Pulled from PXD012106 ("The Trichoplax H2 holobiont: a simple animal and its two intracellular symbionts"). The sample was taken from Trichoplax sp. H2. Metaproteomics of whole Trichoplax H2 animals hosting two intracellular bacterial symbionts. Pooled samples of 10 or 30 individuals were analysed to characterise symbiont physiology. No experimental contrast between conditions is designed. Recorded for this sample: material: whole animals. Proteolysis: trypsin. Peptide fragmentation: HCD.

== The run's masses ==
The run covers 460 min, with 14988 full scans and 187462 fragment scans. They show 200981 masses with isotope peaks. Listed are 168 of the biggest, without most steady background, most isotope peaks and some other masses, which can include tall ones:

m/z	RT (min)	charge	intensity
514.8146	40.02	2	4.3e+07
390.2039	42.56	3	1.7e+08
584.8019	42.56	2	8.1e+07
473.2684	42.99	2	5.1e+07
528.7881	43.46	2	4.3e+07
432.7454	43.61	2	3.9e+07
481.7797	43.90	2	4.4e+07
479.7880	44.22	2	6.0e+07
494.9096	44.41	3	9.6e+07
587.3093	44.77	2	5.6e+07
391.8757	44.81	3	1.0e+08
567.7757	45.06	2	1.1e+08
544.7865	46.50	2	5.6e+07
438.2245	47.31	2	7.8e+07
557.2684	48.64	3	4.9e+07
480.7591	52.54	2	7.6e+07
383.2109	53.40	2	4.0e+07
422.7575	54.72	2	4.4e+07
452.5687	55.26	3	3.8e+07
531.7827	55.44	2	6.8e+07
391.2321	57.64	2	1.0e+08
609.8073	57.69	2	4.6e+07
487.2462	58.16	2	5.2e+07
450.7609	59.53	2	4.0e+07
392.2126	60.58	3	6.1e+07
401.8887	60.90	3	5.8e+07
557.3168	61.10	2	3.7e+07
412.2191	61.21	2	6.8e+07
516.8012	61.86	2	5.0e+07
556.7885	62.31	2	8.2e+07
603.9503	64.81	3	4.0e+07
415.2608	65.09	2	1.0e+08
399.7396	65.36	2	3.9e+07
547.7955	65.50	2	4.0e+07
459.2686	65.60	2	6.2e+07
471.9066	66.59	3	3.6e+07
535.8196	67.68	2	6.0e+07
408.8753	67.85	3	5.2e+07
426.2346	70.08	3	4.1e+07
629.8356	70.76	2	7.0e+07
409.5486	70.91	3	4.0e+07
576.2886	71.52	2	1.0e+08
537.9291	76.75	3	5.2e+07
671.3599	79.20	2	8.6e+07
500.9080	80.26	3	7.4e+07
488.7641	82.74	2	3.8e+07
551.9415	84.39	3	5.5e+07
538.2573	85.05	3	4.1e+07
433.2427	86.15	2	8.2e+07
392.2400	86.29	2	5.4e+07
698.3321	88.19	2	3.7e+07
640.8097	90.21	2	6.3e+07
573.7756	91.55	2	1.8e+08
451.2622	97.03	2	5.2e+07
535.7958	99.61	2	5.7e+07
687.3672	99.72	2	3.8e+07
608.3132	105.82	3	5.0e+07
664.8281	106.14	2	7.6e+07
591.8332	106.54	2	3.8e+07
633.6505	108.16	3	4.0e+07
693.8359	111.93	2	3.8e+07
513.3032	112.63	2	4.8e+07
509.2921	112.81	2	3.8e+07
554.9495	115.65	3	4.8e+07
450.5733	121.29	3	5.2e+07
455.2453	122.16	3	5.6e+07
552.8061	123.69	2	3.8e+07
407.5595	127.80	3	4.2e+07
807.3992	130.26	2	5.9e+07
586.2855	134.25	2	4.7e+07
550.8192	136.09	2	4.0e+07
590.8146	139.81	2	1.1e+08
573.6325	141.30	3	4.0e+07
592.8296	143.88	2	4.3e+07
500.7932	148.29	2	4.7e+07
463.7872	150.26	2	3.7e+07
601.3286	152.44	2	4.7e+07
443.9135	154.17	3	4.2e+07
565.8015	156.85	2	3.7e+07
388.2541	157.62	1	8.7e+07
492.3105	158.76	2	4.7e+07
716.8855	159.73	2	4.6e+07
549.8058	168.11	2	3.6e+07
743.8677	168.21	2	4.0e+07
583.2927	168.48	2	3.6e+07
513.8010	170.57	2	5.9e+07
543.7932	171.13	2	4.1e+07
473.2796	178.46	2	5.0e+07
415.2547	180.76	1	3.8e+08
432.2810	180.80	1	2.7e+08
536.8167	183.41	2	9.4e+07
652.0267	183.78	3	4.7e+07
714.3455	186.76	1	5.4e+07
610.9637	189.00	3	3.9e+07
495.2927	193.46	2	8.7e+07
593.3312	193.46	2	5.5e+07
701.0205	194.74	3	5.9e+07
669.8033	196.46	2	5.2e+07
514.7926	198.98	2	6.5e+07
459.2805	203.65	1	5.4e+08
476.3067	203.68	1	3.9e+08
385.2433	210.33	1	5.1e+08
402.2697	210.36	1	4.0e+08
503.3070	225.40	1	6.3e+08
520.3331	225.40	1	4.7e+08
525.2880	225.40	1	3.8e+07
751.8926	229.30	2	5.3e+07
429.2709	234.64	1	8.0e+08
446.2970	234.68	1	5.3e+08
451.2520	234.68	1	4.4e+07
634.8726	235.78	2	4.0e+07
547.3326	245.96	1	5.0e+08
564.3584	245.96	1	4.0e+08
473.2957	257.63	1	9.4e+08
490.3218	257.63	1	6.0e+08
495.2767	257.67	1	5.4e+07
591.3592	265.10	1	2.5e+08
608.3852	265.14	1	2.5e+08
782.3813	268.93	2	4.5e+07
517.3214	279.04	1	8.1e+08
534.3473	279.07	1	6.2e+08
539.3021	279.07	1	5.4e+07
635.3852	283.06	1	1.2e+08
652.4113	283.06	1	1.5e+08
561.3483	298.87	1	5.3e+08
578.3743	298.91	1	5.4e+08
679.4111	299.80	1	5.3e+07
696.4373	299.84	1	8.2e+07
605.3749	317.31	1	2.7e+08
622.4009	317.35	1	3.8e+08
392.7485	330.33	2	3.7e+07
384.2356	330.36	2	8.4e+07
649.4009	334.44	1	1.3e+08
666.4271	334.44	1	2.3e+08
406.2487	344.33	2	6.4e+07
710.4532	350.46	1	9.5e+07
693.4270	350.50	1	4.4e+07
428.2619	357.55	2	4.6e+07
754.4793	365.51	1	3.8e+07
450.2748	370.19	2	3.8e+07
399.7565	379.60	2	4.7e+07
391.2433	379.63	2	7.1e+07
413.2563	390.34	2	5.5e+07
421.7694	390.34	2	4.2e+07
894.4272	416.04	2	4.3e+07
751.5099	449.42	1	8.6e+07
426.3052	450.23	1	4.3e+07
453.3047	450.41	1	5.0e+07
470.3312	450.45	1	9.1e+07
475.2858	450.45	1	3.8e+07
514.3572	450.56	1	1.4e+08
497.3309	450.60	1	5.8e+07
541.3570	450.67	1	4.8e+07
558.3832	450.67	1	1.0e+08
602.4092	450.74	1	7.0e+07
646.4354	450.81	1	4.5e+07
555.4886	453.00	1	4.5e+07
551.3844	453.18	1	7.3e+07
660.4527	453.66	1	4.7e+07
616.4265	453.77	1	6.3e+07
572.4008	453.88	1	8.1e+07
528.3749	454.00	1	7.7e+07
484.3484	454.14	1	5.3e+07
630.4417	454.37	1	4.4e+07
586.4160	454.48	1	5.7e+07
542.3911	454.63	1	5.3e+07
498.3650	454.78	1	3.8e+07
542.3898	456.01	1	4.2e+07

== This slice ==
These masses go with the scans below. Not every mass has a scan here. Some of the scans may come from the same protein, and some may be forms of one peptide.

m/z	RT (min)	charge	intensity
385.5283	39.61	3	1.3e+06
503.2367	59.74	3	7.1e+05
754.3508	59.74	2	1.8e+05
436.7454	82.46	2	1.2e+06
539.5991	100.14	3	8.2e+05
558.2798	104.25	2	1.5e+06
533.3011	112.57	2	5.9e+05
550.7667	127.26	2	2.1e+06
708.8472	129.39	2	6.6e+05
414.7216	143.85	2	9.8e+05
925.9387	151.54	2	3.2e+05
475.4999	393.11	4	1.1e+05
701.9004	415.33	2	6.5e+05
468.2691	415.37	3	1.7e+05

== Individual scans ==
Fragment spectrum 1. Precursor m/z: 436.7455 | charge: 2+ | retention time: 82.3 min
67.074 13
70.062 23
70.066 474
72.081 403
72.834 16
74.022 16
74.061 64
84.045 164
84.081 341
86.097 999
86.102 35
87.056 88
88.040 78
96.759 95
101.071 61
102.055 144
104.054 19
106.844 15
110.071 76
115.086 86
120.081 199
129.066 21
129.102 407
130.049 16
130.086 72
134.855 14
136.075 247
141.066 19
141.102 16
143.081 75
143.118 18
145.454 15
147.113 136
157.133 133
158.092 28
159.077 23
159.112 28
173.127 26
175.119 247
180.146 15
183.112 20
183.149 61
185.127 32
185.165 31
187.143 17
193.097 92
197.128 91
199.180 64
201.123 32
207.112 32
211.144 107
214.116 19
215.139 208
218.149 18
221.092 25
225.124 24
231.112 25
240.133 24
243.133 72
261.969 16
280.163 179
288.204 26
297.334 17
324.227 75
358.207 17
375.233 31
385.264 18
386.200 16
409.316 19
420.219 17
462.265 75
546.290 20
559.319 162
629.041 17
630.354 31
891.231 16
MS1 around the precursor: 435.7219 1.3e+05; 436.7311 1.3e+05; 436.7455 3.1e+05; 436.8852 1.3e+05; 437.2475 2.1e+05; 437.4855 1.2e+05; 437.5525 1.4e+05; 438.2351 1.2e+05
Sequences that fit: none found

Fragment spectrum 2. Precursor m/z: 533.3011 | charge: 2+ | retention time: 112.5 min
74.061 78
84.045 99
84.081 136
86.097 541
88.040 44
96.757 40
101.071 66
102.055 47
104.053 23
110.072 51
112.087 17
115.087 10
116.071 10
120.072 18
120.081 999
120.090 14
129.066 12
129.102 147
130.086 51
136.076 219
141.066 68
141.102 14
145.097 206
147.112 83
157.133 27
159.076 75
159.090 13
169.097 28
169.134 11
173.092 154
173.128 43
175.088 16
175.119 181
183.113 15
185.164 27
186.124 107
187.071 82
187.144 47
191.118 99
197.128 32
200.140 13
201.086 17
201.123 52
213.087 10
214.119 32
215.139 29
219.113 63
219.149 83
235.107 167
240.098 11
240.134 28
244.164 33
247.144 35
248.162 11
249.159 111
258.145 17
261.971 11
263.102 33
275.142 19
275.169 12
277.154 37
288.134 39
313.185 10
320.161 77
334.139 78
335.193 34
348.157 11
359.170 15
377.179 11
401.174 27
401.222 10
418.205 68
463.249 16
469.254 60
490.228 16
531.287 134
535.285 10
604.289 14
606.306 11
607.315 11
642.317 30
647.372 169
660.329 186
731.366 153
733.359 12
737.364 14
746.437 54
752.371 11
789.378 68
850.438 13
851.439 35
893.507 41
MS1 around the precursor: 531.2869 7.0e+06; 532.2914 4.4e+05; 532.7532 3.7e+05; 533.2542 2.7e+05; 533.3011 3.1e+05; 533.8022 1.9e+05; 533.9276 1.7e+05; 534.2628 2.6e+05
Sequences that fit:
1. TAFVLAQSTK, probability 99%
Protein: 1,4-alpha-glucan branching enzyme (TRIADDRAFT_49690, B3RLP8, Trichoplax adhaerens)
Peak annotations: a1 (74.061); Q-NH3 immonium (84.045); K-NH3 immonium (84.081); L/I immonium (86.097); Q immonium (101.071); F immonium (120.081); y1-H2O (129.102); y1-NH3 (130.086); a2 (145.097); y1 (147.112); b2 (173.092); int(AF-CO) (191.118); int(AF) (219.113); int(FV-CO) (219.149); int(FV) (247.144); y2 (248.162); int(LAQ) (313.185); b3 (320.161); y3 (335.193); b4-H2O (401.222); y4 (463.249); y6 (647.372); y7 (746.437); y8 (893.507)
Likely co-fragmented peptide: ADFAELNER [z=2] - y1 (175.119); b2 (187.071); b3 (334.139); y3 (418.205); y4 (531.287); y5 (660.329); y6 (731.366)

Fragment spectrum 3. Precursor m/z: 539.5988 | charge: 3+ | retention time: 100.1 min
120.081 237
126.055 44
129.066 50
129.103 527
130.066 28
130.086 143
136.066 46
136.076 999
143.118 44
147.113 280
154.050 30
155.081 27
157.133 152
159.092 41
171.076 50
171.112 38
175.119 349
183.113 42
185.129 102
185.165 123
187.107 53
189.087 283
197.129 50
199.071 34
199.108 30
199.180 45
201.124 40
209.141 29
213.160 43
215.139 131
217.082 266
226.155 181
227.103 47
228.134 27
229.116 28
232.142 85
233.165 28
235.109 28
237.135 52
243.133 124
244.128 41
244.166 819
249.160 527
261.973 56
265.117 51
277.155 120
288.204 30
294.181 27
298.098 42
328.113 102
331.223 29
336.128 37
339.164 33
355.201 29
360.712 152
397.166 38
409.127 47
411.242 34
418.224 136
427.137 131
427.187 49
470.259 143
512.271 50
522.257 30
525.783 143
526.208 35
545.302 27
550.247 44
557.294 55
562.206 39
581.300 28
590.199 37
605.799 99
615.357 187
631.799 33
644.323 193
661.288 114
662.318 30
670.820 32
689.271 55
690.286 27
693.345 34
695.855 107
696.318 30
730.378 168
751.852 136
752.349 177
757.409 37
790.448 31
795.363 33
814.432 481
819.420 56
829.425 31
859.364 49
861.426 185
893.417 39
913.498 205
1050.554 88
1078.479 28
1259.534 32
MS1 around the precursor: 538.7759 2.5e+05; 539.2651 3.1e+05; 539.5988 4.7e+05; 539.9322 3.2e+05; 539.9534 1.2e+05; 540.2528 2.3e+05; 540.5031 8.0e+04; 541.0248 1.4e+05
Sequences that fit:
1. IYEC[Carbamidomethyl]HVGISSPEPK isolated at M+1, probability 99%
Protein: 1,4-alpha-glucan branching enzyme (TRIADDRAFT_49690, B3RLP8, Trichoplax adhaerens)
Peak annotations: y1-H2O (129.103); y1-NH3 (130.086); Y immonium (136.076); int(GI-CO) (143.118); y1 (147.113); int(GI) (171.112); int(IS-H2O) (183.113); y3++ (187.107); int(PE-CO) (199.108); int(IS) (201.124); int(HV-CO) (209.141); y2-H2O (226.155); int(PE) (227.103); int(HV) (237.135); y2 (244.166); a2 (249.160); b2 (277.155); int(C[Carbamidomethyl]H) (298.098); y3-H2O (355.201); int(C[Carbamidomethyl]HV) (397.166); int(EC[Carbamidomethyl]H-H2O) (409.127); int(EC[Carbamidomethyl]H) (427.137); y4 (470.259); y10++ (525.783); int(EC[Carbamidomethyl]HV) (526.208); y5 (557.294); int(YEC[Carbamidomethyl]H) (590.199); y11++ (605.799); y6 (644.323); y13++ (751.852); y13++ 13C (752.349); y7 (757.409); y8 (814.432); y9 (913.498); y10 (1050.554)

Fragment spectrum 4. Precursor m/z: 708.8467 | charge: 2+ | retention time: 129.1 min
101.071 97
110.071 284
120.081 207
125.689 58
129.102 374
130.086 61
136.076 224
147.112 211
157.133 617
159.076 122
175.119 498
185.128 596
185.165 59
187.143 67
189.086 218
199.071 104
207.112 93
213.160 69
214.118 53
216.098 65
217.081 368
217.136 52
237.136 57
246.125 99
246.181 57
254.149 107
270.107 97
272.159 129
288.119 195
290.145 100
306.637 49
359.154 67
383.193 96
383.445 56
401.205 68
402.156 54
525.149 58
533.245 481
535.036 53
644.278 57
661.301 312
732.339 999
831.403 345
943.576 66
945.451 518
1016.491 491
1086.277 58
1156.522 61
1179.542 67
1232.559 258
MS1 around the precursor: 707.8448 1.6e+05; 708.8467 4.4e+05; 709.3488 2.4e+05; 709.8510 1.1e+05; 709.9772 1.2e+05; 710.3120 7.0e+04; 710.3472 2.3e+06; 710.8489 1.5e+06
Sequences that fit:
1. LASEANVAQGWDR, probability 99%
Protein: Choline/carnitine acyltransferase domain-containing protein (TRIADDRAFT_21860, B3RPC2, Trichoplax adhaerens)
Peak annotations: Q immonium (101.071); a2 (157.133); int(AS) (159.076); y1 (175.119); b2 (185.128); int(SE-CO) (189.086); int(SE-H2O) (199.071); int(NV) (214.118); int(SE) (217.081); b3-H2O (254.149); int(ASE-H2O) (270.107); b3 (272.159); int(ASE) (288.119); y2 (290.145); int(ASEA) (359.154); b4-H2O (383.193); b4 (401.205); y4 (533.245); y5-NH3 (644.278); y5 (661.301); y6 (732.339); y7 (831.403); y8 (945.451); y9 (1016.491); y11 (1232.559)

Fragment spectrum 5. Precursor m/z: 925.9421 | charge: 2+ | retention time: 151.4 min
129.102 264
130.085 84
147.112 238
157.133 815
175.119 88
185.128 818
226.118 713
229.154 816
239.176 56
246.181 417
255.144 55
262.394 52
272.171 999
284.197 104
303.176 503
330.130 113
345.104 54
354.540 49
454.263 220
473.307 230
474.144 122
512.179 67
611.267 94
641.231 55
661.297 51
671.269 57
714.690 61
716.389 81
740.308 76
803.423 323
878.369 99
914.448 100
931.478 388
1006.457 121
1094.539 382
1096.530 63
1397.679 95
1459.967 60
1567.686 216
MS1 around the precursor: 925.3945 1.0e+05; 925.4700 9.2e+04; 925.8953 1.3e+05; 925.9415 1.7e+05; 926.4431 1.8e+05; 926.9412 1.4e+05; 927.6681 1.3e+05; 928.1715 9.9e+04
Sequences that fit:
1. ALVDDNEYQSNENIVK, probability 99%
Protein: Choline/carnitine acyltransferase domain-containing protein (TRIADDRAFT_21860, B3RPC2, Trichoplax adhaerens)
Peak annotations: y1-H2O (129.102); y1-NH3 (130.085); y1 (147.112); a2 (157.133); b2 (185.128); y2-NH3 (229.154); y2 (246.181); b3 (284.197); int(VDD) (330.130); int(DDN) (345.104); y4 (473.307); int(DDNE) (474.144); b6-NH3 (611.267); y6 (716.389); b7-NH3 (740.308); y7 (803.423); y8-NH3 (914.448); y8 (931.478); y9 (1094.539); y13 (1567.686)

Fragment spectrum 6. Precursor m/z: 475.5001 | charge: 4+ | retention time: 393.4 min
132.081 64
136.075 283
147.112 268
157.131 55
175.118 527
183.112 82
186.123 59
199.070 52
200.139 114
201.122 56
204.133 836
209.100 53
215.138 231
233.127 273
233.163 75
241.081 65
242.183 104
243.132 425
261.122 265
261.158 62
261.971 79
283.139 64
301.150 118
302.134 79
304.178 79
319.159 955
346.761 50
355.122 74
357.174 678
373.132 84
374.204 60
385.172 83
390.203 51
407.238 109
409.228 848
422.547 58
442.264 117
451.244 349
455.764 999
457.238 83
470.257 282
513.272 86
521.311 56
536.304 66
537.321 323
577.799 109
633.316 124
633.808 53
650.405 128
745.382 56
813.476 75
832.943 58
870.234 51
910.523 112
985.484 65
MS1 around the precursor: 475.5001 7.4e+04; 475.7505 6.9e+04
Sequences that fit:
1. LENLFQEDPYLKPHR, probability 99%
Protein: 1,4-alpha-glucan branching enzyme (TRIADDRAFT_49690, B3RLP8, Trichoplax adhaerens)
Peak annotations: Y immonium (136.075); y1 (175.118); a2 (215.138); int(PY-CO) (233.127); int(LF-CO) (233.163); int(LK) (242.183); b2 (243.132); int(PY) (261.122); int(LF) (261.158); y7+++ (304.178); int(QED-H2O) (355.122); b3 (357.174); int(QED) (373.132); int(PYL) (374.204); y6++ (407.238); y3 (409.228); a4 (442.264); y7++ (455.764); b4 (470.257); y8++ (513.272); y4 (537.321); y9++ (577.799); y10-NH3++ (633.316); y5 (650.405); b6 (745.382); y7 (910.523)

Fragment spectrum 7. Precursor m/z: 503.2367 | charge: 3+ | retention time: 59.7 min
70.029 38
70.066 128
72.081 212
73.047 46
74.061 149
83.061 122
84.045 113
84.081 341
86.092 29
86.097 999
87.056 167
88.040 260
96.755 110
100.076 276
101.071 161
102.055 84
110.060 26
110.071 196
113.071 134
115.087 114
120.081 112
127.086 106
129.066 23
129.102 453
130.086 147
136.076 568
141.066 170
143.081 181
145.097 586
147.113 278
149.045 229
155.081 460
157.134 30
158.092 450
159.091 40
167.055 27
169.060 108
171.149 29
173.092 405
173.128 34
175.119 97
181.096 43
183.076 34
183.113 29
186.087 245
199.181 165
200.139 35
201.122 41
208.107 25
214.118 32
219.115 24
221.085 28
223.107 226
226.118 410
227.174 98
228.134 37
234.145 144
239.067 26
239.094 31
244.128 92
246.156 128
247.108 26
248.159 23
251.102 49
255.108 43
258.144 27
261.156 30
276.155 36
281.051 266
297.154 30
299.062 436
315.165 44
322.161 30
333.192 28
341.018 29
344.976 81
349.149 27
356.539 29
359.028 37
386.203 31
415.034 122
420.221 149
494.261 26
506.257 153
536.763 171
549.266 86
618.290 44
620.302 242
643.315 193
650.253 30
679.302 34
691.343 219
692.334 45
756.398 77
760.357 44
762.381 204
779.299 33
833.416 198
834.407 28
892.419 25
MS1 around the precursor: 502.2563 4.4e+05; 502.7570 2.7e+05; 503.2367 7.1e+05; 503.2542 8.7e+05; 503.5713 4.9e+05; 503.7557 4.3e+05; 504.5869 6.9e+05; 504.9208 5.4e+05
Sequences that fit:
1. NASYGQMLHGGGSTK, probability 99%
Protein: Choline/carnitine acyltransferase domain-containing protein (TRIADDRAFT_21860, B3RPC2, Trichoplax adhaerens)
Peak annotations: y1++ (74.061); Q-NH3 immonium (84.045); K-NH3 immonium (84.081); L/I immonium (86.097); a1 (87.056); Q immonium (101.071); H immonium (110.071); y1-H2O (129.102); y1-NH3 (130.086); Y immonium (136.076); y1 (147.113); a2 (158.092); b2-NH3 (169.060); b2 (186.087); y2 (248.159); b3-H2O (255.108); y7++ (322.161); int(YGQ) (349.149); y6 (506.257); y11++ (536.763); y12++ (618.290); y7 (643.315); y8 (756.398)

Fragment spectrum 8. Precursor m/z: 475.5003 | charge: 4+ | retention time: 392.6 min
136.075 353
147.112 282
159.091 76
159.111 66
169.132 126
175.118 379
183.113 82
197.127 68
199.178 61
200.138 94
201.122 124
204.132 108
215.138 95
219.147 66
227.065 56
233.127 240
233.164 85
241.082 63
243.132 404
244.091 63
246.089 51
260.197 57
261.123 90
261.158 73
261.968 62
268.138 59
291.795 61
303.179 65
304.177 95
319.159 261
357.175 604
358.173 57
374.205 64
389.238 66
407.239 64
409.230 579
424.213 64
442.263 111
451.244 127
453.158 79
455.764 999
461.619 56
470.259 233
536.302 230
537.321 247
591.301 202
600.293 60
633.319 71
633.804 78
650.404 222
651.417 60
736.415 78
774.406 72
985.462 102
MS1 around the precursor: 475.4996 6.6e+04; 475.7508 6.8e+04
Same precursor as scan 6. Recurring here: scan 6's b4, y1, y3, y4, y5, y6++, y7++ and y7+++.
Sequences that fit:
1. LENLFQEDPYLKPHR, probability 99%
Protein: 1,4-alpha-glucan branching enzyme (TRIADDRAFT_49690, B3RLP8, Trichoplax adhaerens)
Peak annotations: Y immonium (136.075); y1 (175.118); a2 (215.138); int(PY-CO) (233.127); int(LF-CO) (233.164); b2 (243.132); int(EN) (244.091); int(PY) (261.123); int(LF) (261.158); y7+++ (304.177); b3 (357.175); int(PYL) (374.205); y6++ (407.239); y3 (409.230); a4 (442.263); y7++ (455.764); b4 (470.259); y4 (537.321); b5-NH3 (600.293); y10-NH3++ (633.319); y5 (650.404); int(PYLKPH) (736.415)

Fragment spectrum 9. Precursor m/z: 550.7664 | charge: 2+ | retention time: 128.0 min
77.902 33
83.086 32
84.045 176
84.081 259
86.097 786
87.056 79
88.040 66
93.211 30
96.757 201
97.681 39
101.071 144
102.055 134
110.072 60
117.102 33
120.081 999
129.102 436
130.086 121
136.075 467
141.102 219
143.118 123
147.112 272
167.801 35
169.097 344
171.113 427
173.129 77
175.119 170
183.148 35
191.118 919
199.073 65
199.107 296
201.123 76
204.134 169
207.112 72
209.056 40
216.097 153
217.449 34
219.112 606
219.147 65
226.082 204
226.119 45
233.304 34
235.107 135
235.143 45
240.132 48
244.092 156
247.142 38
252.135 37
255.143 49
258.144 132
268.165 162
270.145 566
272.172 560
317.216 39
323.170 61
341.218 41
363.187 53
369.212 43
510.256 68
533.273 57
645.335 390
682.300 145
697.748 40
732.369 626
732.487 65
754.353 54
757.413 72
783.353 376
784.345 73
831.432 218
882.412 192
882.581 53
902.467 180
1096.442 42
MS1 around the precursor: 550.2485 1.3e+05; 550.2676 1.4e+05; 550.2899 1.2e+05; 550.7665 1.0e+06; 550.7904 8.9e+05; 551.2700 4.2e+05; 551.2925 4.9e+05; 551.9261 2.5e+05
Sequences that fit:
1. AFVTGDFSEK, probability 99%
Protein: Cytochrome b5 heme-binding domain-containing protein (TRIADDRAFT_16260, B3S4F0, Trichoplax adhaerens)
Peak annotations: E-H2O immonium (84.045); K-NH3 immonium (84.081); D immonium (88.040); E immonium (102.055); F immonium (120.081); y1-H2O (129.102); y1-NH3 (130.086); y1 (147.112); a2 (191.118); b2 (219.112); y2-H2O (258.144); y3 (363.187); y4 (510.256); y6 (682.300); y7 (783.353); y8 (882.412)
Likely co-fragmented peptide: TPAVSPFEPR [z=2] - y1 (175.119); b2 (199.107); b3 (270.145); y2 (272.172); b4 (369.212); y5 (645.335); y6 (732.369); y7 (831.432); y8 (902.467)

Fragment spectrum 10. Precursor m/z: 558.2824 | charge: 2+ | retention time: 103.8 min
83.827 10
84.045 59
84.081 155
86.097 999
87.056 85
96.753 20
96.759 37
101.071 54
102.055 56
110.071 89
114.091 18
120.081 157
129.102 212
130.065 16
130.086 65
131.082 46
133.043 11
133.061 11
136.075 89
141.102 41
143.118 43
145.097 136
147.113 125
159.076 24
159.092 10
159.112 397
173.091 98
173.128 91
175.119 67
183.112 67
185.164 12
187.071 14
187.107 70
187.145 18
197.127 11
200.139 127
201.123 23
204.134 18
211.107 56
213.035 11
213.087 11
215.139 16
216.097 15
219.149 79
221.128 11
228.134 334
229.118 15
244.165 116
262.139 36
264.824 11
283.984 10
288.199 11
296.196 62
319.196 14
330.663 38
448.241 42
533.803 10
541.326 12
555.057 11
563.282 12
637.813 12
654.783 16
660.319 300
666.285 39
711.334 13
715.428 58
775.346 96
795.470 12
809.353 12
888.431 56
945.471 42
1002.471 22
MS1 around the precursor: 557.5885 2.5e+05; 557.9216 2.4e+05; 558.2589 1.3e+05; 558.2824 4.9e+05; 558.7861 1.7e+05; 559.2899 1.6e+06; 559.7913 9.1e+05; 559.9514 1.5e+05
Sequences that fit:
1. INIDPDEATK, probability 99%
Protein: Death domain-containing protein (TRIADDRAFT_62476, B3SDX2, Trichoplax adhaerens)
Peak annotations: E-H2O immonium (84.045); K-NH3 immonium (84.081); L/I immonium (86.097); N immonium (87.056); E immonium (102.055); y1-H2O (129.102); y1-NH3 (130.086); int(AT-CO) (145.097); y1 (147.113); int(AT) (173.091); a2 (200.139); int(ID-CO) (201.123); b2-NH3 (211.107); int(DP) (213.087); b2 (228.134); int(ID) (229.118); y3 (319.196); y6++ (330.663); y4 (448.241); y6 (660.319); y7 (775.346); y8 (888.431); y9 (1002.471)

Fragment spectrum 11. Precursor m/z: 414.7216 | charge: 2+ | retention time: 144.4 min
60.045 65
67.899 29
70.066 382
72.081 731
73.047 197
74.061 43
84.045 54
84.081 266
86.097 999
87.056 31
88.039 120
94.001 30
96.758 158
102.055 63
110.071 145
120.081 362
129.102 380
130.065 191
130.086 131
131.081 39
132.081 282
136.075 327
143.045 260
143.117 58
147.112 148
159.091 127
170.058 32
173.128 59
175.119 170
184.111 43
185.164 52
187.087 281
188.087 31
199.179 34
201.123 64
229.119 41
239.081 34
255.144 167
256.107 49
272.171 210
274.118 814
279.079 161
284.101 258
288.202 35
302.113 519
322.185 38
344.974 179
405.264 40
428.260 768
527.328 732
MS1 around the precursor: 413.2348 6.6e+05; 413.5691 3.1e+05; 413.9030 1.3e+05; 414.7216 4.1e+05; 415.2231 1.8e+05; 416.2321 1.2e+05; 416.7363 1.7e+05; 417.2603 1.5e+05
Sequences that fit:
1. DWVGVPR, probability 95%
Protein: Cytochrome b5 heme-binding domain-containing protein (TRIADDRAFT_16260, B3S4F0, Trichoplax adhaerens)
Peak annotations: P immonium (70.066); V immonium (72.081); a1 (88.039); W immonium (159.091); y1 (175.119); y2-NH3 (255.144); y2 (272.171); a2 (274.118); b2-H2O (284.101); b2 (302.113); y4 (428.260); y5 (527.328)

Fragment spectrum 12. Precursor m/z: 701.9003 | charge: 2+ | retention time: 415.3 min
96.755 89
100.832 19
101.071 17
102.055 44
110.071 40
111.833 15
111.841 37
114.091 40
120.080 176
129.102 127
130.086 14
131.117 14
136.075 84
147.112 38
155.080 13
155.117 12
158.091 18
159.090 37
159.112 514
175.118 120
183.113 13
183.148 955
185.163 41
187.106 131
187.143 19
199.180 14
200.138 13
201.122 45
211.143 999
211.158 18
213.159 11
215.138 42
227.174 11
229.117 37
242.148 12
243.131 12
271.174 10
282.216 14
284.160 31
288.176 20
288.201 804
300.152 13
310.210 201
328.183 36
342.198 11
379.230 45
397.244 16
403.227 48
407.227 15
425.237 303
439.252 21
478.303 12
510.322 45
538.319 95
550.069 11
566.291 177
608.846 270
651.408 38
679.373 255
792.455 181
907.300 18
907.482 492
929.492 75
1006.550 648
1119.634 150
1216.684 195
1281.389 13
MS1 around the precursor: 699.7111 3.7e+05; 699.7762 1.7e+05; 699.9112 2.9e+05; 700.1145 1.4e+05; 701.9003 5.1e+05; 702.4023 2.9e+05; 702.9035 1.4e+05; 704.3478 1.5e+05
Sequences that fit:
1. SVPLVDILYDLR, probability 99%
Protein: Death domain-containing protein (TRIADDRAFT_62476, B3SDX2, Trichoplax adhaerens)
Peak annotations: Y immonium (136.075); y1-NH3 (158.091); a2 (159.112); y1 (175.118); int(PL-CO) (183.148); int(LV-CO) (185.163); b2 (187.106); int(IL-CO) (199.180); int(DI-CO) (201.122); int(PL) (211.143); int(LV) (213.159); int(IL) (227.174); int(DI) (229.117); y2-NH3 (271.174); b3 (284.160); y2 (288.201); int(VPL) (310.210); int(LVD) (328.183); int(DIL) (342.198); b4-H2O (379.230); b4 (397.244); y3 (403.227); int(PLVD) (425.237); b5-H2O (478.303); int(PLVDI) (538.319); y4 (566.291); y10++ (608.846); int(PLVDIL) (651.408); y5 (679.373); y6 (792.455); y7 (907.482); y8 (1006.550); y9 (1119.634); y10 (1216.684)

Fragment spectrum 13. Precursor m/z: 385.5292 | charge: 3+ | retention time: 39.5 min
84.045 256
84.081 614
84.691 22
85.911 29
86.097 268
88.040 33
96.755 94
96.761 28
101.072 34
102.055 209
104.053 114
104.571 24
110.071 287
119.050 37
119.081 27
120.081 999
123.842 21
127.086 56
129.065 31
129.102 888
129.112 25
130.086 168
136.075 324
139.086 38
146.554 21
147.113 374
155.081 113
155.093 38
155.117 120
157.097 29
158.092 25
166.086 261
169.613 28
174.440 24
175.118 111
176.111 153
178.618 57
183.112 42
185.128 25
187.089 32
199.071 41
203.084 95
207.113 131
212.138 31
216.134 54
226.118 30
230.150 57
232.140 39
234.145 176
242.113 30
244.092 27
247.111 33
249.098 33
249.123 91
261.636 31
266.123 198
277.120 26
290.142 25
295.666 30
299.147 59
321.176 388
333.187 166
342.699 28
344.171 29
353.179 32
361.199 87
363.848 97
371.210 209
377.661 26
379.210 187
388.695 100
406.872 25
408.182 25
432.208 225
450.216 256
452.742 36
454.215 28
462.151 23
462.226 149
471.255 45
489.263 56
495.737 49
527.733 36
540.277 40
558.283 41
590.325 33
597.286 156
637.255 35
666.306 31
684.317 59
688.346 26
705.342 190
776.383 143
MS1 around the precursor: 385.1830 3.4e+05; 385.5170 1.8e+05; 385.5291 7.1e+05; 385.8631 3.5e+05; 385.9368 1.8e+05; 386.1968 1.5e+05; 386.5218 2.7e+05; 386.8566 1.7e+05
Sequences that fit:
1. TKGPSSFESSK, probability 99%
Protein: Cytochrome b5 heme-binding domain-containing protein (TRIADDRAFT_16260, B3S4F0, Trichoplax adhaerens)
Peak annotations: E-H2O immonium (84.045); K-NH3 immonium (84.081); E immonium (102.055); F immonium (120.081); y1-H2O (129.102); y1-NH3 (130.086); y1 (147.113); b2-H2O (212.138); y2-H2O (216.134); b2 (230.150); y2 (234.145); int(GPS) (242.113); y5-H2O++ (290.142); y5++ (299.147); y3 (321.176); b7-H2O++ (344.171); b7++ (353.179); y7-NH3++ (377.661); y4-H2O (432.208); y4 (450.216); y9-H2O++ (454.215); b5 (471.255); b10-H2O++ (495.737); b6-H2O (540.277); b6 (558.283); y5 (597.286); y6-H2O (666.306); y6 (684.317)

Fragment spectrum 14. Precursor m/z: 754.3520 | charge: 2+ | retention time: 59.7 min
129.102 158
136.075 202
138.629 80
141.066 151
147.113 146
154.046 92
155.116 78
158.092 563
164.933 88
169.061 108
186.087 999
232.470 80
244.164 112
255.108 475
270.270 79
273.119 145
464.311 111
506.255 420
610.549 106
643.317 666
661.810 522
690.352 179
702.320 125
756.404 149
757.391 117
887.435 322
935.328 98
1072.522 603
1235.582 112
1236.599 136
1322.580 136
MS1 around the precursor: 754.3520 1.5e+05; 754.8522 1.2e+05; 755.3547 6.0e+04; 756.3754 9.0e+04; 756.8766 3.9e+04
Same neutral mass as scan 7, at another charge and at about the same time. The peaks in common include scan 7's b2, y1, y6, y7 and y8.
Sequences that fit:
1. NASYGQMLHGGGSTK, probability 99%
Protein: Choline/carnitine acyltransferase domain-containing protein (TRIADDRAFT_21860, B3RPC2, Trichoplax adhaerens)
Peak annotations: y1-H2O (129.102); Y immonium (136.075); y1 (147.113); a2 (158.092); b2-NH3 (169.061); b2 (186.087); b3-H2O (255.108); b3 (273.119); y6 (506.255); y7 (643.317); y13++ (661.810); y8 (756.404); y9 (887.435); y11 (1072.522); y12 (1235.582)

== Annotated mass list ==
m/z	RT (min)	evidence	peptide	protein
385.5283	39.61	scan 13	TKGPSSFESSK	Cytochrome b5 heme-binding domain-containing protein (B3S4F0)
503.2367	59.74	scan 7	NASYGQMLHGGGSTK	Choline/carnitine acyltransferase domain-containing protein (B3RPC2)
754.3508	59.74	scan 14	NASYGQMLHGGGSTK	Choline/carnitine acyltransferase domain-containing protein (B3RPC2)
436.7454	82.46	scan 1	unknown	-
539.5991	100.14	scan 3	IYEC[Carbamidomethyl]HVGISSPEPK isolated at M+1	1,4-alpha-glucan branching enzyme (B3RLP8)
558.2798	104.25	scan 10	INIDPDEATK	Death domain-containing protein (B3SDX2)
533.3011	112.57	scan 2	TAFVLAQSTK	1,4-alpha-glucan branching enzyme (B3RLP8)
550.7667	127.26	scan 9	AFVTGDFSEK	Cytochrome b5 heme-binding domain-containing protein (B3S4F0)
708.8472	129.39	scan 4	LASEANVAQGWDR	Choline/carnitine acyltransferase domain-containing protein (B3RPC2)
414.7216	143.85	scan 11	DWVGVPR	Cytochrome b5 heme-binding domain-containing protein (B3S4F0)
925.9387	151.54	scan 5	ALVDDNEYQSNENIVK	Choline/carnitine acyltransferase domain-containing protein (B3RPC2)
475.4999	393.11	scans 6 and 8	LENLFQEDPYLKPHR	1,4-alpha-glucan branching enzyme (B3RLP8)
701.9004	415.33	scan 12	SVPLVDILYDLR	Death domain-containing protein (B3SDX2)
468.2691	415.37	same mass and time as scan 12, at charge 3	SVPLVDILYDLR	Death domain-containing protein (B3SDX2)

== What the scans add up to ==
- Scans 2, 3, 6 and 8: 3 peptides of 1,4-alpha-glucan branching enzyme (TRIADDRAFT_49690, B3RLP8, Trichoplax adhaerens). These scans cover residues 9-23, 180-193 and 661-670 of its 671 residues.
- Scans 4, 5, 7 and 14: 3 peptides of Choline/carnitine acyltransferase domain-containing protein (TRIADDRAFT_21860, B3RPC2, Trichoplax adhaerens). These scans cover residues 29-44, 283-297 and 491-503 of its 607 residues.
- Scans 9, 11 and 13: 3 peptides of Cytochrome b5 heme-binding domain-containing protein (TRIADDRAFT_16260, B3S4F0, Trichoplax adhaerens). These scans cover residues 58-67, 167-173 and 190-200 of its 226 residues.
- Scans 10 and 12: 2 peptides of Death domain-containing protein (TRIADDRAFT_62476, B3SDX2, Trichoplax adhaerens). These scans cover residues 21-32 and 234-243 of its 280 residues.